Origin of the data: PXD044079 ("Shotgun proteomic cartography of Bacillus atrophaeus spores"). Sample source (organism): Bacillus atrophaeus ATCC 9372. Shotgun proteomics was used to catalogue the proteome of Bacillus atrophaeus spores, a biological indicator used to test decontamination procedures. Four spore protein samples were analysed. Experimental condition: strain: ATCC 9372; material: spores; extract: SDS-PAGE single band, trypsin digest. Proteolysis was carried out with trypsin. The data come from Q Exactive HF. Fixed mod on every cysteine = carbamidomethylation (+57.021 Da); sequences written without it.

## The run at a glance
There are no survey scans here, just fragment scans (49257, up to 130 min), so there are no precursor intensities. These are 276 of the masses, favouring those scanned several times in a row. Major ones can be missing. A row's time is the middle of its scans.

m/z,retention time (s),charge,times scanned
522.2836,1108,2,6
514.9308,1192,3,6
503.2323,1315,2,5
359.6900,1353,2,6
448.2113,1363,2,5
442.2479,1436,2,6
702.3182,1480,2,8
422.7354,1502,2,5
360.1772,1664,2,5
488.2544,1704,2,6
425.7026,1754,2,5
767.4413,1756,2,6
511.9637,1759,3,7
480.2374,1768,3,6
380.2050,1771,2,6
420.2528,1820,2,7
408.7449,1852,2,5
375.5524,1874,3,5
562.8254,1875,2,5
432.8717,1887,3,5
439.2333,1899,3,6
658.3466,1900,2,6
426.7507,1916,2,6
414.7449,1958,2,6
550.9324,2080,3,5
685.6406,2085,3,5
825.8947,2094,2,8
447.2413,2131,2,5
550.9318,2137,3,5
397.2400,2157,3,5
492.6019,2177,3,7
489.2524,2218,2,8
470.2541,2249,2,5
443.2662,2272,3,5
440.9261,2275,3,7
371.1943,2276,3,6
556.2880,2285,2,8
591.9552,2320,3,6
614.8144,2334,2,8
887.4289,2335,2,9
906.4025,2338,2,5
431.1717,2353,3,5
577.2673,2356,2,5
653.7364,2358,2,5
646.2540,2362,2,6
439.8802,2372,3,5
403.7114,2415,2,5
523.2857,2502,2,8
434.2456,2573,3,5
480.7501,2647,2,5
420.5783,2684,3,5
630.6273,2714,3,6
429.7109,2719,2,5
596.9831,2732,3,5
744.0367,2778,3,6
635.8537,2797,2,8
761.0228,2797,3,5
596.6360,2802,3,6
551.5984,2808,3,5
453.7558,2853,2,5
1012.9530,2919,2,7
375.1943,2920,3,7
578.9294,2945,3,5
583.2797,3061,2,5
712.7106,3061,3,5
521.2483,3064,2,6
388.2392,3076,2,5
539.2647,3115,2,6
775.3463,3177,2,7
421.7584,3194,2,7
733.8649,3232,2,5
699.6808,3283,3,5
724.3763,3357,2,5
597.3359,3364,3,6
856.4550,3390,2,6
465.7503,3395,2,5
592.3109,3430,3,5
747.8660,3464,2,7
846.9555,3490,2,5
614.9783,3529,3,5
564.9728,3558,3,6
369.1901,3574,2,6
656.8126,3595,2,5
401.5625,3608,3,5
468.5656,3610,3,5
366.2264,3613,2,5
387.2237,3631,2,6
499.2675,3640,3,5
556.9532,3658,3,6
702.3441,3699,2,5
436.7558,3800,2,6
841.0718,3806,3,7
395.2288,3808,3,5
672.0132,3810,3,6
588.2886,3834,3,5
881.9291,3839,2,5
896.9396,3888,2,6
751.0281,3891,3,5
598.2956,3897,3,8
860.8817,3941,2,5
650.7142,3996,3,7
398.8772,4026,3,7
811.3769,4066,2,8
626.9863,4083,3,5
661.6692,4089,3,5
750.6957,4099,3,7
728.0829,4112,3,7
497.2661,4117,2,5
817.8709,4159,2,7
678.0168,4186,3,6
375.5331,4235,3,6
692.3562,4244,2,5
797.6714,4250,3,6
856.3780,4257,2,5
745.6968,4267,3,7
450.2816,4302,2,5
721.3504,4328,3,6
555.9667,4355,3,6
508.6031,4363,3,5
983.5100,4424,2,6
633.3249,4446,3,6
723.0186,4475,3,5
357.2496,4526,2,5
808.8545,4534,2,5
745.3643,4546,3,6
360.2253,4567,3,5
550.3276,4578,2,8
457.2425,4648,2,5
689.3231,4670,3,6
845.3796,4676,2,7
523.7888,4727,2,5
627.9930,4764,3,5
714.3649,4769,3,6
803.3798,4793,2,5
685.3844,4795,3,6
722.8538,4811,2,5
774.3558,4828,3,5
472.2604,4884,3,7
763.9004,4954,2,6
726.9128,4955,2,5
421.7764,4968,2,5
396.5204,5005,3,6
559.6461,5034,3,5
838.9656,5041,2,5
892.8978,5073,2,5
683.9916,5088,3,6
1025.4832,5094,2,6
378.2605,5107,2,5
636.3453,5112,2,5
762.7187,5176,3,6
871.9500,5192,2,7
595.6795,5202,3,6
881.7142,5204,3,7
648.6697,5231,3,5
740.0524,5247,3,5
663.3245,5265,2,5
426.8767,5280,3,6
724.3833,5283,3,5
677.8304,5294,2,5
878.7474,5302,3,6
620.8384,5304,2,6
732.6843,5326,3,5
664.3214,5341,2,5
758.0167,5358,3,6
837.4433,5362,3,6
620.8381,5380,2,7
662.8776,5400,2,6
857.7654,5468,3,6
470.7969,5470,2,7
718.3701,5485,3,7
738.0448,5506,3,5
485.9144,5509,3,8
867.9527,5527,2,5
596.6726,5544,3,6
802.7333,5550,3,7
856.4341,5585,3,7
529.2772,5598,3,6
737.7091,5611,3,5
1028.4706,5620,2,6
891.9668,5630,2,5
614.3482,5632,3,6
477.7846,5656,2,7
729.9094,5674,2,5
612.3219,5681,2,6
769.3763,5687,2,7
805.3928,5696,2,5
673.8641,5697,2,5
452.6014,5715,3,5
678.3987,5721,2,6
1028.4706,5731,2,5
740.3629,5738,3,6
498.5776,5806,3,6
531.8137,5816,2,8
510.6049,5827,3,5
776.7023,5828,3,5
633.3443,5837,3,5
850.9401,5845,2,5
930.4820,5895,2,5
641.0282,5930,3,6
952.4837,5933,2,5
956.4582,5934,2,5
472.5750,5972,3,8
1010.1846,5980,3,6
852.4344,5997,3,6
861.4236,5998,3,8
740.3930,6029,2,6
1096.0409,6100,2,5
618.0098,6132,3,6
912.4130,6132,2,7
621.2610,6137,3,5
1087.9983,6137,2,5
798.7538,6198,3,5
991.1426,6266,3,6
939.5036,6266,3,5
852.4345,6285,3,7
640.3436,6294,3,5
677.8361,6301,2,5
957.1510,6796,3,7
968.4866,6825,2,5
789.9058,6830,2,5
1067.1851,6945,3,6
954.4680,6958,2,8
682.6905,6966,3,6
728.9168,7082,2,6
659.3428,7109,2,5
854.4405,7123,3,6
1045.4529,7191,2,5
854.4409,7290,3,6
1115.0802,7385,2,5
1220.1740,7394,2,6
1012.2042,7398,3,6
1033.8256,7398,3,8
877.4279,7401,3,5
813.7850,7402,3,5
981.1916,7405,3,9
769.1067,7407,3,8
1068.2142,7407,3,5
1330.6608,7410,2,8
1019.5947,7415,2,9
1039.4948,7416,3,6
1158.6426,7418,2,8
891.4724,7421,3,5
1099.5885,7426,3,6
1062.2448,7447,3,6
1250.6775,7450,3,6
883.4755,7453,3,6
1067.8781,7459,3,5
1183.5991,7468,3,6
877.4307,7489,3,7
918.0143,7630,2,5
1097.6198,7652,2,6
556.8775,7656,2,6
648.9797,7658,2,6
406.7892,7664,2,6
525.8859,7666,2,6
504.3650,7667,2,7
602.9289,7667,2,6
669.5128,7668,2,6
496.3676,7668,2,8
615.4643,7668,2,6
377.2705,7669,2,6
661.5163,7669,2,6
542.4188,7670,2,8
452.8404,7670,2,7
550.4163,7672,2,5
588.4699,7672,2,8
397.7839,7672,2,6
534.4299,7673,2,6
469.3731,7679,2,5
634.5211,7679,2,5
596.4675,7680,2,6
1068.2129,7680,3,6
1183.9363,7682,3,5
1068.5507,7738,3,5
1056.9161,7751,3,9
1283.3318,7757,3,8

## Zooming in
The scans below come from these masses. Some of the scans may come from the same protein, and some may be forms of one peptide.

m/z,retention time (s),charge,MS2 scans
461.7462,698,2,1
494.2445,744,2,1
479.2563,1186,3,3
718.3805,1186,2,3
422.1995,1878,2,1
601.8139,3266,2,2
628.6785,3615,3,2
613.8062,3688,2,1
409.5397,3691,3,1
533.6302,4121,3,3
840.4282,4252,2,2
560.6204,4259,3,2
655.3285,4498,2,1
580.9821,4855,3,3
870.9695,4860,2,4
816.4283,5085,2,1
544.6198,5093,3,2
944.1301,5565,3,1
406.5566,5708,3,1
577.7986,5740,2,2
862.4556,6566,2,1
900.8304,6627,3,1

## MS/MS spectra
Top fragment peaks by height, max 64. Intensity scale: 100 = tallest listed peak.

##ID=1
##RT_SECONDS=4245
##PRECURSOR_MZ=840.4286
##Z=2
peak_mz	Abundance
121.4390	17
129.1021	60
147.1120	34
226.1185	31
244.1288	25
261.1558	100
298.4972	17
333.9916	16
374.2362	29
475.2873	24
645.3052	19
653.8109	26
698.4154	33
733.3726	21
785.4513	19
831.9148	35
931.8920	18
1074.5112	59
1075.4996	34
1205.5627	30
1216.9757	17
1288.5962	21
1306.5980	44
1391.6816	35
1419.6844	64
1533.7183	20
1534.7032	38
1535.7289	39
Assigned peaks: {"y1+": 147.1120, "y2+": 261.1558, "y3+": 374.2362, "y4+": 475.2873, "y12++": 733.3726, "b6+": 698.4154, "b7+": 785.4513, "b9+": 1074.5112, "b10+": 1205.5627, "b11+": 1306.5980, "b11++": 653.8109, "b12+": 1419.6844, "b13+": 1533.7183, "y1-H2O+": 129.1021, "y2-NH3+": 244.1288, "b11-H2O+": 1288.5962, "b11-NH3++": 645.3052, "precursor-NH3++": 831.9148}
ID: VDRLTLSCEMTINK - confident

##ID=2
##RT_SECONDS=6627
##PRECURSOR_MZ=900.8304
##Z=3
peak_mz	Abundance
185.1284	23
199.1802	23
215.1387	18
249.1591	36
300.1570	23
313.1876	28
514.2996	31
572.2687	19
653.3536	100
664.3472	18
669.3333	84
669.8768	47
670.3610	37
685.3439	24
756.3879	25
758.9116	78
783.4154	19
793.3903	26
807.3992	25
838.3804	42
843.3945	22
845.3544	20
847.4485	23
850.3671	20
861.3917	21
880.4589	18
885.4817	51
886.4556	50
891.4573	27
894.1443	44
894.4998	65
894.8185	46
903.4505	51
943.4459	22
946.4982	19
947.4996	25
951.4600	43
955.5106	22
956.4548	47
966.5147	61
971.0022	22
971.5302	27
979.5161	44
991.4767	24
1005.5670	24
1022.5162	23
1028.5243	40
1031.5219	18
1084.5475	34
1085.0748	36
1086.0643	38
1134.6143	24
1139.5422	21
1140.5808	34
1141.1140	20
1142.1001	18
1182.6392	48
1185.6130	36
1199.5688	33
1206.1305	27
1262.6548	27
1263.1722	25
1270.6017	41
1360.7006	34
Assigned peaks: {"y9+": 1005.5670, "y10+": 1134.6143, "y12+": 1360.7006, "y13++": 758.9116, "y17++": 979.5161, "b2+": 185.1284, "b3+": 313.1876, "b11+": 1182.6392, "b12++": 669.8768, "b15++": 847.4485, "b17++": 947.4996, "b22++": 1206.1305, "b23++": 1262.6548, "y15-H2O++": 885.4817, "y17-NH3++": 971.0022, "y18-NH3++": 1028.5243, "y19-NH3++": 1085.0748, "y20-H2O++": 1141.1140, "b9-NH3+": 894.4998, "precursor-H2O+++": 894.1443, "int(LDA)": 300.1570}
ID: ALQSILDAVRDRPEETVVSTVMLR picked at isotope +2 - probable

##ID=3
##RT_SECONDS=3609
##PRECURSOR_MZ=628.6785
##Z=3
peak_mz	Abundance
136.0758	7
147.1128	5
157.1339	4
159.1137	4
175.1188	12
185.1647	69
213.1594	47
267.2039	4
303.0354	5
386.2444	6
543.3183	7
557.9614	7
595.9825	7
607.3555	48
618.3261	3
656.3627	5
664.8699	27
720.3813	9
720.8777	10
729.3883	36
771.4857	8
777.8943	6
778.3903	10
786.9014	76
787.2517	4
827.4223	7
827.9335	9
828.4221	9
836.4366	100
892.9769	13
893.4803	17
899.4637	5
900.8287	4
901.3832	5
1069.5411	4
Assigned peaks: {"y1+": 175.1188, "y6+": 771.4857, "y6++": 386.2444, "y11++": 607.3555, "y12++": 664.8699, "y13++": 729.3883, "y14++": 786.9014, "y15++": 836.4366, "y15+++": 557.9614, "y16++": 892.9769, "b2+": 213.1594, "y13-H2O++": 720.3813, "y13-NH3++": 720.8777, "y14-H2O++": 777.8943, "y14-NH3++": 778.3903, "a2+": 185.1647, "y16++ M+1": 893.4803}
ID: VLVDEDGAAKDVVIRER - confident

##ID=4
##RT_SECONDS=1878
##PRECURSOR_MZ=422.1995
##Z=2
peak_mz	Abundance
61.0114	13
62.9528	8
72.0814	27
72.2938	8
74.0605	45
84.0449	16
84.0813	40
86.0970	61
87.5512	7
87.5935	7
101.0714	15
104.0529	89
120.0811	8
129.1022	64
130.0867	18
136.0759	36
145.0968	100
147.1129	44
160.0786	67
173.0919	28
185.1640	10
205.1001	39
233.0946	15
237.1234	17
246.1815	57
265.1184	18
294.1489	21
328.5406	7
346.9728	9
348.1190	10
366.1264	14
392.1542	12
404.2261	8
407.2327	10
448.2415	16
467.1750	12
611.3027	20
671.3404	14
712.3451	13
Assigned peaks: {"y1+": 147.1129, "y2+": 246.1815, "y4+": 448.2415, "y5+": 611.3027, "y6+": 712.3451, "b2+": 233.0946, "y1-H2O+": 129.1022, "y1-NH3+": 130.0867, "a2+": 205.1001, "int(YSD-H2O)": 348.1190, "int(YSD)": 366.1264, "int(TYSD)": 467.1750, "immonium V": 72.0814, "immonium T": 74.0605, "immonium K-NH3": 84.0813, "immonium M": 104.0529, "immonium Y": 136.0759}
ID: MTYSDVK - confident

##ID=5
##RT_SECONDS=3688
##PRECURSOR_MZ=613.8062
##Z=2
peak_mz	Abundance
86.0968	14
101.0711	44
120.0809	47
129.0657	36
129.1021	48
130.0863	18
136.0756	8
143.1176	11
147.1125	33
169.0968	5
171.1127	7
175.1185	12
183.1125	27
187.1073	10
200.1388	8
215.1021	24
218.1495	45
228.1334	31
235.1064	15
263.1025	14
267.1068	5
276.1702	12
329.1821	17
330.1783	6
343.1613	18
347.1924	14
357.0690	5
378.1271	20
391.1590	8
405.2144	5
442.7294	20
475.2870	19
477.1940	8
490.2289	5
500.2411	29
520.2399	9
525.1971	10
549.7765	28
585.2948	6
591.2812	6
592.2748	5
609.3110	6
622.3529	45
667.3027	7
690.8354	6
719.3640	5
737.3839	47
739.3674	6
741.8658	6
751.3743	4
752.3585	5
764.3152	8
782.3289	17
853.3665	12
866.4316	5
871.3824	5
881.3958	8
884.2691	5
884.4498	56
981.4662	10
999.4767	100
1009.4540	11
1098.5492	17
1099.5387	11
Assigned peaks: {"y1+": 147.1125, "y2+": 218.1495, "y3+": 347.1924, "y4+": 475.2870, "y5+": 622.3529, "y6+": 737.3839, "y7+": 884.4498, "y7++": 442.7294, "y8+": 999.4767, "y8++": 500.2411, "y9+": 1098.5492, "y9++": 549.7765, "y10++": 585.2948, "b2+": 129.0657, "b3+": 228.1334, "b4+": 343.1613, "b5+": 490.2289, "b9+": 1009.4540, "y1-H2O+": 129.1021, "y1-NH3+": 130.0863, "y3-H2O+": 329.1821, "y6-H2O+": 719.3640, "y7-H2O+": 866.4316, "y8-H2O+": 981.4662, "a2+": 101.0711, "a3+": 200.1388, "int(AV-CO)": 143.1176, "int(AV)": 171.1127, "int(VD-CO)": 187.1073, "int(VD)": 215.1021, "int(DF-CO)": 235.1064, "int(DF)": 263.1025, "int(FK)": 276.1702, "int(DFD)": 378.1271, "int(FKE)": 405.2144, "int(VDFD)": 477.1940, "int(DFKE)": 520.2399, "int(DFDF)": 525.1971, "immonium F": 120.0809}
ID: GAVDFDFKEAK - confident

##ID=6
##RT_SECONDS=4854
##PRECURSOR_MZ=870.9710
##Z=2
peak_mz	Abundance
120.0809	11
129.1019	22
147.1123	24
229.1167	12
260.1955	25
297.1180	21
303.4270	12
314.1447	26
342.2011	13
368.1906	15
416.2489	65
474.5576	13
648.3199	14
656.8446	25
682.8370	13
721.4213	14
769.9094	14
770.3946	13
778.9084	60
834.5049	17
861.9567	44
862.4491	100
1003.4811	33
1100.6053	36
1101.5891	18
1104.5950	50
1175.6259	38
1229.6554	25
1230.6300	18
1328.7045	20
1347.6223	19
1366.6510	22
Assigned peaks: {"y1+": 147.1123, "y2+": 260.1955, "y6+": 721.4213, "y7+": 834.5049, "y9+": 1100.6053, "y10+": 1229.6554, "y11+": 1328.7045, "b3+": 314.1447, "b11++": 648.3199, "y1-H2O+": 129.1019, "y13-NH3++": 769.9094, "b3-NH3+": 297.1180, "b9-NH3+": 1003.4811, "b12-H2O++": 682.8370, "precursor-H2O++": 861.9567, "precursor-NH3++": 862.4491, "int(VE)": 229.1167, "immonium F": 120.0809}
ID: QGQVVEHEIFQSVIK - confident

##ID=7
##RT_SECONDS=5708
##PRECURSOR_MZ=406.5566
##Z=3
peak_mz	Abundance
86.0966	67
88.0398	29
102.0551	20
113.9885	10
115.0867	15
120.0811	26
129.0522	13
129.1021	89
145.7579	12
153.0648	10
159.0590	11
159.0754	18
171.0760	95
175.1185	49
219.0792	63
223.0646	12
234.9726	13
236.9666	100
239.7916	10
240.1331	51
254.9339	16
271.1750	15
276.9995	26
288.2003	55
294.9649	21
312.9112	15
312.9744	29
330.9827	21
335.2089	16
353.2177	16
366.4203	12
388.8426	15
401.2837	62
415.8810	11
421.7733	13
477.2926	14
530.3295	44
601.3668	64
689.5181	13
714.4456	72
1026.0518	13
Assigned peaks: {"y1+": 175.1185, "y2+": 288.2003, "y3+": 401.2837, "y4+": 530.3295, "y5+": 601.3668, "y6+": 714.4456, "y7++": 421.7733, "y2-NH3+": 271.1750, "y8-H2O++": 477.2926, "a1+": 88.0398, "a2+": 219.0792, "immonium L/I": 86.0966, "immonium E": 102.0551}
ID: DMEKLAEILR - confident

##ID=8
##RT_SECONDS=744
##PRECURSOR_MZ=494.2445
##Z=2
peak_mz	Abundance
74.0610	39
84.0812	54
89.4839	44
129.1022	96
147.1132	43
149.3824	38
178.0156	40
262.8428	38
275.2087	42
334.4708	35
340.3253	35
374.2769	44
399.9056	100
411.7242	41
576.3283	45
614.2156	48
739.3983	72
Assigned peaks: {"y1+": 147.1132, "y2+": 275.2087, "y3+": 374.2769, "y6+": 739.3983, "b5+": 614.2156, "y1-H2O+": 129.1022, "y7-H2O++": 411.7242, "immonium T": 74.0610, "immonium K-NH3": 84.0812}
ID: M[+15.9949]TYSDVKK - confident

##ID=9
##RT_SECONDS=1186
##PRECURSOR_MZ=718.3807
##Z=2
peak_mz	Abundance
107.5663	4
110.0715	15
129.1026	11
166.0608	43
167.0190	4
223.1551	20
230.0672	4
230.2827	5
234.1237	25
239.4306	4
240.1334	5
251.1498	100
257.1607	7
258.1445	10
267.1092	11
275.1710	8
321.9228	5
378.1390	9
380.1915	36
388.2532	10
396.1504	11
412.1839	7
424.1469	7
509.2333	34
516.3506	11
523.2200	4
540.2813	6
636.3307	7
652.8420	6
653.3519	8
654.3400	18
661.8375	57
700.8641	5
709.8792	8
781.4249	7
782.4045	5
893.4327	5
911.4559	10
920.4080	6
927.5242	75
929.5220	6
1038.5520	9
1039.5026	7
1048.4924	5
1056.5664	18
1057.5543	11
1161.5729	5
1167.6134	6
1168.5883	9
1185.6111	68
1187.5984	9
Assigned peaks: {"y2+": 275.1710, "y3+": 388.2532, "y4+": 516.3506, "y8+": 927.5242, "y9+": 1056.5664, "y10+": 1185.6111, "y11++": 661.8375, "b2+": 251.1498, "b3+": 380.1915, "b4+": 509.2333, "b8+": 920.4080, "b9+": 1048.4924, "y1-H2O+": 129.1026, "y2-H2O+": 257.1607, "y2-NH3+": 258.1445, "y9-H2O+": 1038.5520, "y10-NH3+": 1168.5883, "a2+": 223.1551, "int(HE)": 267.1092, "int(HEE-H2O)": 378.1390, "int(HEE)": 396.1504, "int(EPNA)": 412.1839, "immonium H": 110.0715}
ID: IHEEPNAEKLQK - confident

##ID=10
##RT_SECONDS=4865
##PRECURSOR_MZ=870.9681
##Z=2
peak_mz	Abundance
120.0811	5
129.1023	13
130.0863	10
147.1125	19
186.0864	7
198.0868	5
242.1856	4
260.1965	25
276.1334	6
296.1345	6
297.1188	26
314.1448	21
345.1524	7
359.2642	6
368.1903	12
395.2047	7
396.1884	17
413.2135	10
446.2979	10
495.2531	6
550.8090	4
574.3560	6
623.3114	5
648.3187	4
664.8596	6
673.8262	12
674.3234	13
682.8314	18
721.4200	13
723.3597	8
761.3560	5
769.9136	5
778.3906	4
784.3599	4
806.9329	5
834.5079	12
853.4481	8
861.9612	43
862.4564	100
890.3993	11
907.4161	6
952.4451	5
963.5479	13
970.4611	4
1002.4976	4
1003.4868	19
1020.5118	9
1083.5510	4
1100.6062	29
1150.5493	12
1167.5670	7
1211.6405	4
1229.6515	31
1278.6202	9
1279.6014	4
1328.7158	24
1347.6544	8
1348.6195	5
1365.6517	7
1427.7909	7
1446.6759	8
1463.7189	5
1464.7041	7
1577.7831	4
Same precursor as scan 6 and at about the same time. Shared peaks include scan 6's b11++, y1+, y2+, y6+, y7+, y9+, y10+ and y11+.
Assigned peaks: {"y1+": 147.1125, "y2+": 260.1965, "y3+": 359.2642, "y4+": 446.2979, "y5+": 574.3560, "y6+": 721.4200, "y7+": 834.5079, "y8+": 963.5479, "y9+": 1100.6062, "y9++": 550.8090, "y10+": 1229.6515, "y11+": 1328.7158, "y11++": 664.8596, "y12+": 1427.7909, "y14++": 806.9329, "b2+": 186.0864, "b3+": 314.1448, "b4+": 413.2135, "b7+": 778.3906, "b8+": 907.4161, "b9+": 1020.5118, "b10+": 1167.5670, "b11++": 648.3187, "y1-H2O+": 129.1023, "y1-NH3+": 130.0863, "y2-H2O+": 242.1856, "y10-H2O+": 1211.6405, "y13-NH3++": 769.9136, "b3-H2O+": 296.1345, "b3-NH3+": 297.1188, "b4-H2O+": 395.2047, "b4-NH3+": 396.1884, "b5-NH3+": 495.2531, "b6-H2O+": 623.3114, "b7-NH3+": 761.3560, "b8-NH3+": 890.3993, "b9-H2O+": 1002.4976, "b9-NH3+": 1003.4868, "b10-NH3+": 1150.5493, "b11-NH3+": 1278.6202, "b12-NH3+": 1365.6517, "b12-H2O++": 682.8314, "b13-H2O+": 1463.7189, "b13-NH3+": 1464.7041, "b14-NH3+": 1577.7831, "precursor-H2O++": 861.9612, "precursor-NH3++": 862.4564, "int(FQ)": 276.1334, "immonium F": 120.0811}
ID: QGQVVEHEIFQSVIK - confident

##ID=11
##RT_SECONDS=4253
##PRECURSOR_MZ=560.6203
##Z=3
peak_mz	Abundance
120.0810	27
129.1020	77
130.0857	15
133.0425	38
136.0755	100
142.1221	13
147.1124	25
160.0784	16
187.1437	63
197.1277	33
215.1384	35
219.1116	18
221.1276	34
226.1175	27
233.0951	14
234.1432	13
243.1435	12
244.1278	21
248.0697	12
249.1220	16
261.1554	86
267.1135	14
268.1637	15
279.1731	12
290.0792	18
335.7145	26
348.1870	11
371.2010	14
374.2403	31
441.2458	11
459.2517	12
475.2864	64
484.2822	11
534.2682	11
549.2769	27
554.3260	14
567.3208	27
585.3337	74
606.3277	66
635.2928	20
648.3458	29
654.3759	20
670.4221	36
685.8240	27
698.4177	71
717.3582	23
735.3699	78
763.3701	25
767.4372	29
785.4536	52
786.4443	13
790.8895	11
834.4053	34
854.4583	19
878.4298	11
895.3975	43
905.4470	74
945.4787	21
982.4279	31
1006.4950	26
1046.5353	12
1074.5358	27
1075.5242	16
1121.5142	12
The same neutral mass as scan 1, in a different charge state and at about the same time. Recurring here: scan 1's b6+, b7+, y1+, y2+, y3+ and y4+.
Assigned peaks: {"y1+": 147.1124, "y2+": 261.1554, "y3+": 374.2403, "y4+": 475.2864, "y5+": 606.3277, "y6+": 735.3699, "y7+": 895.3975, "y8+": 982.4279, "y13++": 790.8895, "b3+": 371.2010, "b4+": 484.2822, "b5+": 585.3337, "b6+": 698.4177, "b7+": 785.4536, "b8+": 945.4787, "y1-H2O+": 129.1020, "y1-NH3+": 130.0857, "y2-H2O+": 243.1435, "y2-NH3+": 244.1278, "y6-H2O+": 717.3582, "b5-H2O+": 567.3208, "b7-H2O+": 767.4372, "a6+": 670.4221, "int(LT-CO)": 187.1437, "int(LT-H2O)": 197.1277, "int(LT)": 215.1384, "int(MT)": 233.0951, "int(SC)": 248.0697, "int(CE)": 290.0792, "immonium C(cam)": 133.0425}
ID: VDRLTLSCEMTINK - confident

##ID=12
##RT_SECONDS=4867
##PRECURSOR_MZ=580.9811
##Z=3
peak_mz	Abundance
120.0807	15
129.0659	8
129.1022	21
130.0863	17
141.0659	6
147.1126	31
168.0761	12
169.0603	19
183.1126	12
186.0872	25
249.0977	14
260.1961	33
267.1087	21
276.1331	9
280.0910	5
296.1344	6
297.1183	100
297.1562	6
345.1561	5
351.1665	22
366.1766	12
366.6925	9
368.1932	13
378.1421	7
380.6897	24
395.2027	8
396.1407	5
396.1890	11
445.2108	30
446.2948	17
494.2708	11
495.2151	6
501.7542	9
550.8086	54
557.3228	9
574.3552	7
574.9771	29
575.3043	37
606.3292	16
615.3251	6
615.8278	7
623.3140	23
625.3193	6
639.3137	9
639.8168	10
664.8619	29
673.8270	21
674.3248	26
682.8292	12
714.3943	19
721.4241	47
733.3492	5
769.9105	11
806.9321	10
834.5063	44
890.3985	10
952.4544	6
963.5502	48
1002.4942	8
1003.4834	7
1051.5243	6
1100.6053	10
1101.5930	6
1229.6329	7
Same neutral mass as scan 10, in a different charge state and at about the same time. Recurring here: that scan's y6+, y7+, y8+, y9+, y9++, y10+, y11++ and y14++.
Assigned peaks: {"y1+": 147.1126, "y2+": 260.1961, "y4+": 446.2948, "y5+": 574.3552, "y6+": 721.4241, "y7+": 834.5063, "y8+": 963.5502, "y9+": 1100.6053, "y9++": 550.8086, "y10+": 1229.6329, "y10++": 615.3251, "y11++": 664.8619, "y12++": 714.3943, "y14++": 806.9321, "b2+": 186.0872, "y1-H2O+": 129.1022, "y1-NH3+": 130.0863, "y5-NH3+": 557.3228, "y10-H2O++": 606.3292, "y13-NH3++": 769.9105, "b2-H2O+": 168.0761, "b2-NH3+": 169.0603, "b3-H2O+": 296.1344, "b3-NH3+": 297.1183, "b4-H2O+": 395.2027, "b4-NH3+": 396.1890, "b5-H2O+": 494.2708, "b6-H2O+": 623.3140, "b7-H2O++": 380.6897, "b8-NH3+": 890.3985, "b8-H2O++": 445.2108, "b9-H2O+": 1002.4942, "b9-NH3+": 1003.4834, "b9-H2O++": 501.7542, "b11-H2O++": 639.3137, "b11-NH3++": 639.8168, "b12-H2O++": 682.8292, "precursor-H2O+++": 574.9771, "precursor-NH3+++": 575.3043, "int(EH-H2O)": 249.0977, "int(EH)": 267.1087, "int(FQ)": 276.1331, "int(VEH)": 366.1766, "int(VEHE)": 495.2151, "immonium F": 120.0807, "y10++ M+1": 615.8278}
ID: QGQVVEHEIFQSVIK - confident

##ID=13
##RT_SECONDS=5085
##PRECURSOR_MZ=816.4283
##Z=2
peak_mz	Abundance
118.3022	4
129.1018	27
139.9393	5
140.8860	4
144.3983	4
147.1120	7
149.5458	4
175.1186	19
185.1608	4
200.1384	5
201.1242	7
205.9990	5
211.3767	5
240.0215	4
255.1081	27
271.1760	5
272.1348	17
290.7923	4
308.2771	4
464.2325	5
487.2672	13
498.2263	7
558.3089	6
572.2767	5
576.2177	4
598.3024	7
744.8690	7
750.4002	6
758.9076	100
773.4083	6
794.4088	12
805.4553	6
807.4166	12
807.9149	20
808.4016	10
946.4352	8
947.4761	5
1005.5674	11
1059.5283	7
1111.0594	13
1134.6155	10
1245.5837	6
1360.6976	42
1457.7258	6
Assigned peaks: {"y1+": 175.1186, "y7+": 805.4553, "y9+": 1005.5674, "y10+": 1134.6155, "y12+": 1360.6976, "y13++": 758.9076, "b2+": 272.1348, "b4+": 498.2263, "b13+": 1457.7258, "y2-NH3+": 271.1760, "y13-NH3++": 750.4002, "b2-NH3+": 255.1081, "b11-H2O++": 598.3024, "precursor-H2O++": 807.4166, "precursor-NH3++": 807.9149, "int(TV)": 201.1242}
ID: DRPEETVVSTVMLR - probable

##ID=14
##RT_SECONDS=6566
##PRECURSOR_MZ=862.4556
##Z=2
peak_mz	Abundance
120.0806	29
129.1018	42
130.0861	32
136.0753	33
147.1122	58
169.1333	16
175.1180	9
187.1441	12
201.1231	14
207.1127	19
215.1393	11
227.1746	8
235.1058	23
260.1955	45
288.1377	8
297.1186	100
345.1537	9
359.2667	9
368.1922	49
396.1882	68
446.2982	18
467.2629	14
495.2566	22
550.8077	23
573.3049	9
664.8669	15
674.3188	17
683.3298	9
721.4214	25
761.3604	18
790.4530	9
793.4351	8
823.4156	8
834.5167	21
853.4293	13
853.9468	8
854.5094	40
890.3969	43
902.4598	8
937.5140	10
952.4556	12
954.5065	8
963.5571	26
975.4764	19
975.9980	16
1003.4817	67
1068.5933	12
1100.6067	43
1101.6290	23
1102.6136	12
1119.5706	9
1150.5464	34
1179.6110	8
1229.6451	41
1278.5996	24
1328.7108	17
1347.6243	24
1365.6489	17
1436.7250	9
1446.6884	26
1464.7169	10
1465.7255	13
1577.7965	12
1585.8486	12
Relative to scan 12, the neutral mass is about 17.02 Da lighter. The peaks in common include scan 12's y4+, y6+, y7+, y8+, y9+, y9++, y10+ and y11++.
Assigned peaks: {"y1+": 147.1122, "y2+": 260.1955, "y3+": 359.2667, "y4+": 446.2982, "y6+": 721.4214, "y7+": 834.5167, "y8+": 963.5571, "y9+": 1100.6067, "y9++": 550.8077, "y10+": 1229.6451, "y11+": 1328.7108, "y11++": 664.8669, "b3+": 297.1186, "b4+": 396.1882, "b5+": 495.2566, "b7+": 761.3604, "b8+": 890.3969, "b9+": 1003.4817, "b10+": 1150.5464, "b11+": 1278.5996, "b12+": 1365.6489, "b12++": 683.3298, "b13+": 1464.7169, "b14+": 1577.7965, "y1-H2O+": 129.1018, "y1-NH3+": 130.0861, "b12-H2O+": 1347.6243, "b12-H2O++": 674.3188, "b13-H2O+": 1446.6884, "a4+": 368.1922, "a5+": 467.2629, "a13+": 1436.7250, "precursor-NH3++": 853.9468, "immonium F": 120.0806, "b13+ M+1": 1465.7255}
ID: [-17.0265]-QGQVVEHEIFQSVIK - confident

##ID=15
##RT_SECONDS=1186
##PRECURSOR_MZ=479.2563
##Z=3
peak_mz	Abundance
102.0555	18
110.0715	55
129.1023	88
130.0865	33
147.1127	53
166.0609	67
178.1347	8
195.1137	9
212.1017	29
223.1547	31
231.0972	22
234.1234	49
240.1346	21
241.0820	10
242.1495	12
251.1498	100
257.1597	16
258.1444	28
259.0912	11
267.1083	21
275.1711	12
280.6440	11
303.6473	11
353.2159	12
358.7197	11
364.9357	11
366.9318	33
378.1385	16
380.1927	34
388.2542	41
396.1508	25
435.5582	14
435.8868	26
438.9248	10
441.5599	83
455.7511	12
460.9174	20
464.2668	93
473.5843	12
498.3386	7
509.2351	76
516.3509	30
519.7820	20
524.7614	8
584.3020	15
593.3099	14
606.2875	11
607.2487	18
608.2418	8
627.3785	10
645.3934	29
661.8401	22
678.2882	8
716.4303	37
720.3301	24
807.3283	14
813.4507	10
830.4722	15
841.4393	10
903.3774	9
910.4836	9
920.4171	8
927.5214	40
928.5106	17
The same neutral mass as scan 9, at another charge and at about the same time. The peaks in common include scan 9's b3+, b4+, b8+, y2+, y3+, y4+, y8+ and y11++.
Assigned peaks: {"y1+": 147.1127, "y2+": 275.1711, "y3+": 388.2542, "y4+": 516.3509, "y5+": 645.3934, "y6+": 716.4303, "y6++": 358.7197, "y7+": 830.4722, "y8+": 927.5214, "y8++": 464.2668, "y10++": 593.3099, "y11++": 661.8401, "y11+++": 441.5599, "b2+": 251.1498, "b3+": 380.1927, "b4+": 509.2351, "b5+": 606.2875, "b5++": 303.6473, "b6+": 720.3301, "b8+": 920.4171, "b9++": 524.7614, "y1-H2O+": 129.1023, "y1-NH3+": 130.0865, "y2-H2O+": 257.1597, "y2-NH3+": 258.1444, "y4-H2O+": 498.3386, "y5-H2O+": 627.3785, "y7-NH3+": 813.4507, "y8-NH3++": 455.7511, "y9-H2O++": 519.7820, "y10-H2O++": 584.3020, "b8-NH3+": 903.3774, "a2+": 223.1547, "precursor-NH3+++": 473.5843, "int(PN)": 212.1017, "int(EE-CO)": 231.0972, "int(EE-H2O)": 241.0820, "int(LQ)": 242.1495, "int(EE)": 259.0912, "int(HE)": 267.1083, "int(HEE-H2O)": 378.1385, "int(HEE)": 396.1508, "immonium E": 102.0555, "immonium H": 110.0715}
ID: IHEEPNAEKLQK - confident

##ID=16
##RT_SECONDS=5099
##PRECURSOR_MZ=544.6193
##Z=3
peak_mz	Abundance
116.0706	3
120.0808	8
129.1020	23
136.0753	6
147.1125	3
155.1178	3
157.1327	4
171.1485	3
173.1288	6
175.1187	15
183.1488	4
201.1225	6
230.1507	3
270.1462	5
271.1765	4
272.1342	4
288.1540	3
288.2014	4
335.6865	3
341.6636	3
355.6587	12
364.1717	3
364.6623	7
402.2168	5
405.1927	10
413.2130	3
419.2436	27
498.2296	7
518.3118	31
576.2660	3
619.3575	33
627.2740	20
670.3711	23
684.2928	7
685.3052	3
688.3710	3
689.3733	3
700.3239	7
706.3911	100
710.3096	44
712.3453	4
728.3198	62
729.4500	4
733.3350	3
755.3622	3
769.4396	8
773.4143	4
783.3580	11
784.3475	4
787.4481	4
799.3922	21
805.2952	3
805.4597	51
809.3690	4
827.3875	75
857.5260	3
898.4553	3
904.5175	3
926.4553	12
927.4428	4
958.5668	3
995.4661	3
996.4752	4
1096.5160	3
The same neutral mass as scan 13, in a different charge state and at about the same time. Recurring here: scan 13's b2+, b4+, y1+ and y7+.
Assigned peaks: {"y1+": 175.1187, "y2+": 288.2014, "y3+": 419.2436, "y4+": 518.3118, "y5+": 619.3575, "y6+": 706.3911, "y7+": 805.4597, "y8+": 904.5175, "b2+": 272.1342, "b4+": 498.2296, "b5+": 627.2740, "b6+": 728.3198, "b6++": 364.6623, "b7+": 827.3875, "b8+": 926.4553, "y2-NH3+": 271.1765, "y3-NH3+": 402.2168, "y7-H2O+": 787.4481, "b6-H2O+": 710.3096, "b6-H2O++": 355.6587, "b7-H2O+": 809.3690, "b7-H2O++": 405.1927, "b9-H2O+": 995.4661, "b10-H2O+": 1096.5160, "a6+": 700.3239, "a7+": 799.3922, "a8+": 898.4553, "int(TV-CO)": 173.1288, "int(TV)": 201.1225, "int(VST-H2O)": 270.1462, "int(VST)": 288.1540, "b9-H2O+ M+1": 996.4752}
ID: DRPEETVVSTVMLR - confident

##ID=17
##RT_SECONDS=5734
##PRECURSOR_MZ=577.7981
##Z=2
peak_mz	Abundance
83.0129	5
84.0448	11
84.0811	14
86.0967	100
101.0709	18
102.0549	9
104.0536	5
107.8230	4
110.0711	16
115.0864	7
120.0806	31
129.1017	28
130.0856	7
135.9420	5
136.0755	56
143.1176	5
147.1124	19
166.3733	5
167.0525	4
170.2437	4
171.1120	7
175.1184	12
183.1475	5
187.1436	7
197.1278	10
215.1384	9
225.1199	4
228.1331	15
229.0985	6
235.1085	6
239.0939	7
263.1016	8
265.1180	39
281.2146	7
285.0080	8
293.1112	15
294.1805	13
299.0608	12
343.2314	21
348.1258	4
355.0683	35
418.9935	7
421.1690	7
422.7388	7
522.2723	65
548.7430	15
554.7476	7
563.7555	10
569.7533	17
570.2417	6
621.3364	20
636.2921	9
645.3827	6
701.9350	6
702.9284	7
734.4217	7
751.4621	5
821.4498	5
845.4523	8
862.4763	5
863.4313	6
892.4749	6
Assigned peaks: {"y1+": 147.1124, "y2+": 294.1805, "y4+": 522.2723, "y5+": 621.3364, "y6+": 734.4217, "y7+": 862.4763, "b2+": 293.1112, "b3+": 421.1690, "y1-H2O+": 129.1017, "y1-NH3+": 130.0856, "y7-NH3+": 845.4523, "a2+": 265.1180, "int(VP)": 197.1278, "int(PM)": 229.0985, "immonium E-H2O": 84.0448, "immonium K-NH3": 84.0811, "immonium L/I": 86.0967, "immonium Q": 101.0709, "immonium E": 102.0549, "immonium M": 104.0536, "immonium F": 120.0806, "immonium Y": 136.0755}
ID: YEQLVPMFK - confident

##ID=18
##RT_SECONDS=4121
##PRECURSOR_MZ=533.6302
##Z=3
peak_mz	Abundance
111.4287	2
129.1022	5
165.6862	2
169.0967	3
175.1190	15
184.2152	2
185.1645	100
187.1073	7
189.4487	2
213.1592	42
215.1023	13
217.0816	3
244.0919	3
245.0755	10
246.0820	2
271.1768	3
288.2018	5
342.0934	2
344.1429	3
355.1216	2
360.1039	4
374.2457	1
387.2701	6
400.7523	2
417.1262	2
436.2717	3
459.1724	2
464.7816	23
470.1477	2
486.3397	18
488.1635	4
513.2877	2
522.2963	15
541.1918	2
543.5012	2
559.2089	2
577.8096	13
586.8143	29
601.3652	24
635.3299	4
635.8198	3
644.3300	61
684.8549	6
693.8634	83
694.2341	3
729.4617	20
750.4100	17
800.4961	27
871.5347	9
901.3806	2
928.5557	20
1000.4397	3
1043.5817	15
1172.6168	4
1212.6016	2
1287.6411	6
Relative to scan 3, the neutral mass is about 285.14 Da lighter. Recurring here: that scan's b2+ and y1+. Shifted by that mass, divided by the ion's charge: scan 3's y6+ to 486.3397 (y4+ here), y11++ to 464.7816 (y9++ here), y12++ to 522.2963 (y10++ here), y13++ to 586.8143 (y11++ here), y14++ to 644.3300 (y12++ here).
Assigned peaks: {"y1+": 175.1190, "y2+": 288.2018, "y3+": 387.2701, "y4+": 486.3397, "y5+": 601.3652, "y6+": 729.4617, "y7+": 800.4961, "y7++": 400.7523, "y8+": 871.5347, "y8++": 436.2717, "y9+": 928.5557, "y9++": 464.7816, "y10+": 1043.5817, "y10++": 522.2963, "y11+": 1172.6168, "y11++": 586.8143, "y12+": 1287.6411, "y12++": 644.3300, "y13++": 693.8634, "y14++": 750.4100, "b2+": 213.1592, "b12+": 1212.6016, "y2-NH3+": 271.1768, "y10-H2O++": 513.2877, "y11-H2O++": 577.8096, "y12-H2O++": 635.3299, "y12-NH3++": 635.8198, "y13-H2O++": 684.8549, "a2+": 185.1645, "int(VD-CO)": 187.1073, "int(VD)": 215.1023, "int(DE-CO)": 217.0816, "int(DGA)": 244.0919, "int(DE)": 245.0755, "int(DED-H2O)": 342.0934, "int(VDE)": 344.1429, "int(DED)": 360.1039, "int(DEDG)": 417.1262, "int(VDED)": 459.1724}
ID: VLVDEDGAAKDVVIR - confident

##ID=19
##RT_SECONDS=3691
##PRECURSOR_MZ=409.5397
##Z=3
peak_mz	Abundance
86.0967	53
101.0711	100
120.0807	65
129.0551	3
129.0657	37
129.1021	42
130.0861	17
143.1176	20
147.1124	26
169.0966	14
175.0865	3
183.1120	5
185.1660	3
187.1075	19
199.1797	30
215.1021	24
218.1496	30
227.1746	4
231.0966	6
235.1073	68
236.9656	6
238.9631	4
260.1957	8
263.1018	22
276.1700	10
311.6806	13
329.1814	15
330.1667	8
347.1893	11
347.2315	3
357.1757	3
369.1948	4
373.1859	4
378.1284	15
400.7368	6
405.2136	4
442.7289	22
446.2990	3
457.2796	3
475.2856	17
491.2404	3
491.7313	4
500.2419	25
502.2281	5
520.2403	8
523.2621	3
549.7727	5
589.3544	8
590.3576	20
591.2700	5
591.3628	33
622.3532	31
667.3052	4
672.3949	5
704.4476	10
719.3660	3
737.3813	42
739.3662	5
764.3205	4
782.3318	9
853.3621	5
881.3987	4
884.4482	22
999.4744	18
The same neutral mass as scan 5, in a different charge state and at about the same time. Shared peaks include scan 5's y4+, y5+, y6+, y7+, y7++, y8+, y8++ and y9++.
Assigned peaks: {"y1+": 147.1124, "y2+": 218.1496, "y3+": 347.1893, "y4+": 475.2856, "y5+": 622.3532, "y5++": 311.6806, "y6+": 737.3813, "y6++": 369.1948, "y7+": 884.4482, "y7++": 442.7289, "y8+": 999.4744, "y8++": 500.2419, "y9++": 549.7727, "b2+": 129.0657, "y1-H2O+": 129.1021, "y1-NH3+": 130.0861, "y3-H2O+": 329.1814, "y3-NH3+": 330.1667, "y4-H2O+": 457.2796, "y6-H2O+": 719.3660, "y8-H2O++": 491.2404, "y8-NH3++": 491.7313, "a2+": 101.0711, "int(VD-CO)": 187.1075, "int(VD)": 215.1021, "int(DF-CO)": 235.1073, "int(DF)": 263.1018, "int(FK)": 276.1700, "int(DFD)": 378.1284, "int(FKE)": 405.2136, "int(DFKE)": 520.2403, "immonium F": 120.0807}
ID: GAVDFDFKEAK - confident

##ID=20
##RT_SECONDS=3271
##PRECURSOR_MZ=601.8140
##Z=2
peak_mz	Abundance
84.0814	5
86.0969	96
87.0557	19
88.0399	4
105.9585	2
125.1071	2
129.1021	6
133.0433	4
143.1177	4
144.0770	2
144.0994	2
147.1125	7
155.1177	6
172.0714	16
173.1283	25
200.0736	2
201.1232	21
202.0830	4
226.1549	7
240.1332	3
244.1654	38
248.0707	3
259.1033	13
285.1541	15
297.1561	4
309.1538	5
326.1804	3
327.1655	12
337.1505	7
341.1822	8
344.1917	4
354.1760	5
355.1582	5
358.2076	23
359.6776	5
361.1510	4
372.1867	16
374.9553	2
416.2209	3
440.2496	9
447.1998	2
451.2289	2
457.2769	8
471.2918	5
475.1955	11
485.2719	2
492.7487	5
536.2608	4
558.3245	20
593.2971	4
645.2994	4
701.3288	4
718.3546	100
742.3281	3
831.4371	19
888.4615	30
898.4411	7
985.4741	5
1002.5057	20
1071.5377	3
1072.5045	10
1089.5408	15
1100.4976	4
Assigned peaks: {"y1+": 147.1125, "y2+": 244.1654, "y3+": 358.2076, "y4+": 471.2918, "y5+": 558.3245, "y6+": 718.3546, "y6++": 359.6776, "y7+": 831.4371, "y7++": 416.2209, "y8+": 888.4615, "y9+": 1002.5057, "y10+": 1089.5408, "b2+": 201.1232, "b4+": 372.1867, "b5+": 485.2719, "b6+": 645.2994, "y1-H2O+": 129.1021, "y2-H2O+": 226.1549, "y3-NH3+": 341.1822, "y6-NH3+": 701.3288, "y9-NH3+": 985.4741, "y9-H2O++": 492.7487, "y10-NH3+": 1072.5045, "y10-H2O++": 536.2608, "b3-H2O+": 297.1561, "b4-H2O+": 354.1760, "b4-NH3+": 355.1582, "a2+": 173.1283, "a4+": 344.1917, "a5+": 457.2769, "precursor-NH3++": 593.2971, "int(NG-CO)": 144.0770, "int(NG)": 172.0714, "int(SN)": 202.0830, "int(CS)": 248.0707, "int(SNG)": 259.1033, "int(NGI)": 285.1541, "int(ICS)": 361.1510, "int(CSLN)": 475.1955, "immonium K-NH3": 84.0814, "immonium L/I": 86.0969, "immonium N": 87.0557, "immonium C(cam)": 133.0433}
ID: LSNGICSLNPK - confident

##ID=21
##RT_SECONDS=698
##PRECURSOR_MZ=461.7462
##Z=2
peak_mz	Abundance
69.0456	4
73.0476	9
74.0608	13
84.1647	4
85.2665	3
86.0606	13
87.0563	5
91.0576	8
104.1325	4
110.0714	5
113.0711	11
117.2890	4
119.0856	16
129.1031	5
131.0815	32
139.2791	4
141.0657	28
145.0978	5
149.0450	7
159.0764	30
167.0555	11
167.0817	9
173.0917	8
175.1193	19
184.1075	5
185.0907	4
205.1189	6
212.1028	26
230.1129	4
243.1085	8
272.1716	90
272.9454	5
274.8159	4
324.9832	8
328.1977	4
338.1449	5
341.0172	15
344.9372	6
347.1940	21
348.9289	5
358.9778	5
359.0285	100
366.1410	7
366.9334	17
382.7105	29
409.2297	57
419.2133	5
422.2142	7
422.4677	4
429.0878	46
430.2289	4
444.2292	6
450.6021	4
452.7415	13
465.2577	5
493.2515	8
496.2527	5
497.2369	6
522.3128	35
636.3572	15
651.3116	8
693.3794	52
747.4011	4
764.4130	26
Assigned peaks: {"y1+": 175.1193, "y2+": 272.1716, "y3+": 409.2297, "y4+": 522.3128, "y5+": 636.3572, "y6+": 693.3794, "y6++": 347.1940, "y7+": 764.4130, "y7++": 382.7105, "b2+": 159.0764, "b3+": 230.1129, "b7+": 651.3116, "b2-H2O+": 141.0657, "b3-H2O+": 212.1028, "b6-H2O+": 496.2527, "b6-NH3+": 497.2369, "a2+": 131.0815, "precursor-H2O++": 452.7415, "int(TA-CO)": 145.0978, "int(TA)": 173.0917, "int(AGN)": 243.1085, "int(GNIH)": 422.2142, "immonium T": 74.0608, "immonium N": 87.0563, "immonium H": 110.0714}
ID: GTAGNIHPR - confident

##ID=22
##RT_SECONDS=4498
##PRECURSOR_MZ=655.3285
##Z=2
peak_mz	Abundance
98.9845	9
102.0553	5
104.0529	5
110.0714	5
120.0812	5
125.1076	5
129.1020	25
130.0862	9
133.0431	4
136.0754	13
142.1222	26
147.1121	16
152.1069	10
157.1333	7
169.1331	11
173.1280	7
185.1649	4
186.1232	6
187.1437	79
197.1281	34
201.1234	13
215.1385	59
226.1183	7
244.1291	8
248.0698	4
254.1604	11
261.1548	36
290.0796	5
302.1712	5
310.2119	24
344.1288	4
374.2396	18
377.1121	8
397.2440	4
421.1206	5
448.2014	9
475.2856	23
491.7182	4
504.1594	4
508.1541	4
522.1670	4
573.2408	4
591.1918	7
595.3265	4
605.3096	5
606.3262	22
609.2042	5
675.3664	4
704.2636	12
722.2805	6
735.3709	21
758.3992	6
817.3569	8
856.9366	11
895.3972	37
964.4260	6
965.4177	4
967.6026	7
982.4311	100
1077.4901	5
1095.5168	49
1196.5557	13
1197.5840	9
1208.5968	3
Relative to scan 11, this peptide measures about 370.20 Da lighter. Recurring here: scan 11's y1+, y2+, y3+, y4+, y5+, y6+, y7+ and y8+. Shifted by that mass: that scan's b5+ to 215.1385 (b2+ here).
Assigned peaks: {"y1+": 147.1121, "y2+": 261.1548, "y3+": 374.2396, "y4+": 475.2856, "y5+": 606.3262, "y6+": 735.3709, "y7+": 895.3972, "y7++": 448.2014, "y8+": 982.4311, "y8++": 491.7182, "y9+": 1095.5168, "y10+": 1196.5557, "b2+": 215.1385, "y1-H2O+": 129.1020, "y1-NH3+": 130.0862, "y2-NH3+": 244.1291, "y8-H2O+": 964.4260, "b2-H2O+": 197.1281, "b3-H2O+": 310.2119, "b4-H2O+": 397.2440, "b7-H2O+": 817.3569, "a2+": 187.1437, "int(LS-CO)": 173.1280, "int(LS)": 201.1234, "int(SC)": 248.0698, "int(CE)": 290.0796, "int(TLS)": 302.1712, "int(SCE)": 377.1121, "int(CEM)": 421.1206, "int(SCEM)": 508.1541, "int(CEMT)": 522.1670, "immonium E": 102.0553, "immonium M": 104.0529, "immonium C(cam)": 133.0431}
ID: LTLSCEMTINK - confident

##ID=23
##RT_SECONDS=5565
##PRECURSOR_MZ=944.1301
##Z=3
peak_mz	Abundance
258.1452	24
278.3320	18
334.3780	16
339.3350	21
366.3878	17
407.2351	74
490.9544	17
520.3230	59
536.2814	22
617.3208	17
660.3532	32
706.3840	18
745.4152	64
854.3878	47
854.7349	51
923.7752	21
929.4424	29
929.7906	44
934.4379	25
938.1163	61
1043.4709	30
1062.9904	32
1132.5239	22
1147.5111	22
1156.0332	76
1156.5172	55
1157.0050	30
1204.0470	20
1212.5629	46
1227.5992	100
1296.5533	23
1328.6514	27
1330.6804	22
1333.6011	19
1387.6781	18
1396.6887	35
Assigned peaks: {"y5+": 617.3208, "y6+": 745.4152, "y18++": 1062.9904, "y20++": 1156.0332, "y21++": 1212.5629, "b4+": 407.2351, "b5+": 520.3230, "b7+": 706.3840, "b17++": 929.4424, "b19++": 1043.4709, "b24++": 1328.6514, "y20-NH3++": 1147.5111, "y21-NH3++": 1204.0470, "precursor-H2O+++": 938.1163, "int(KE)": 258.1452}
ID: LGVHIADVSHYVTENSPIDKEALER, carrying a potassium ion in place of a proton (+37.956 Da) at an undetermined site - possible

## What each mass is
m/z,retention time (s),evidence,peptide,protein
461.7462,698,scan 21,GTAGNIHPR,rnr
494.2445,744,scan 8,M[+15.9949]TYSDVKK,rnr
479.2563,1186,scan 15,IHEEPNAEKLQK,rnr
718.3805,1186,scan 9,IHEEPNAEKLQK,rnr
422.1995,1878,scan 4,MTYSDVK,rnr
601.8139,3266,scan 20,LSNGICSLNPK,rnr
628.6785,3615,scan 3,VLVDEDGAAKDVVIRER,rnr
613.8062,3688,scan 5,GAVDFDFKEAK,rnr
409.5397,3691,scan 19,GAVDFDFKEAK,rnr
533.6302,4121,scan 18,VLVDEDGAAKDVVIR,rnr
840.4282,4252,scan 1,VDRLTLSCEMTINK,rnr
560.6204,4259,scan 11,VDRLTLSCEMTINK,rnr
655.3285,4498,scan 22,LTLSCEMTINK,rnr
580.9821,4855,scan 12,QGQVVEHEIFQSVIK,rnr
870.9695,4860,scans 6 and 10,QGQVVEHEIFQSVIK,rnr
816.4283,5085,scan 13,DRPEETVVSTVMLR,rnr
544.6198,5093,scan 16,DRPEETVVSTVMLR,rnr
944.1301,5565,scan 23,LGVHIADVSHYVTENSPIDKEALER with a potassium ion in place of a proton (+37.956 Da) (unlocalised) (only a guess),"rnr, if the peptide is right"
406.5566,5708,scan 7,DMEKLAEILR,rnr
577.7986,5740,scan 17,YEQLVPMFK,rnr
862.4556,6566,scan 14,[-17.0265]-QGQVVEHEIFQSVIK,rnr
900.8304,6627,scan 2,ALQSILDAVRDRPEETVVSTVMLR picked at isotope +2,rnr

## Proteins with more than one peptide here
- Scans 1, 2, 3, 4, 5, 6, 7, 8, 9, 10, 11, 12, 13, 14, 15, 16, 17, 18, 19, 20, 21 and 22: 15 peptides of Ribonuclease R (rnr, A0ABM5M0Y5). These scans cover residues 325-364, 369-376, 389-407, 414-441, 474-485 and 499-531 of its 779 residues. Scan 23 may belong here too.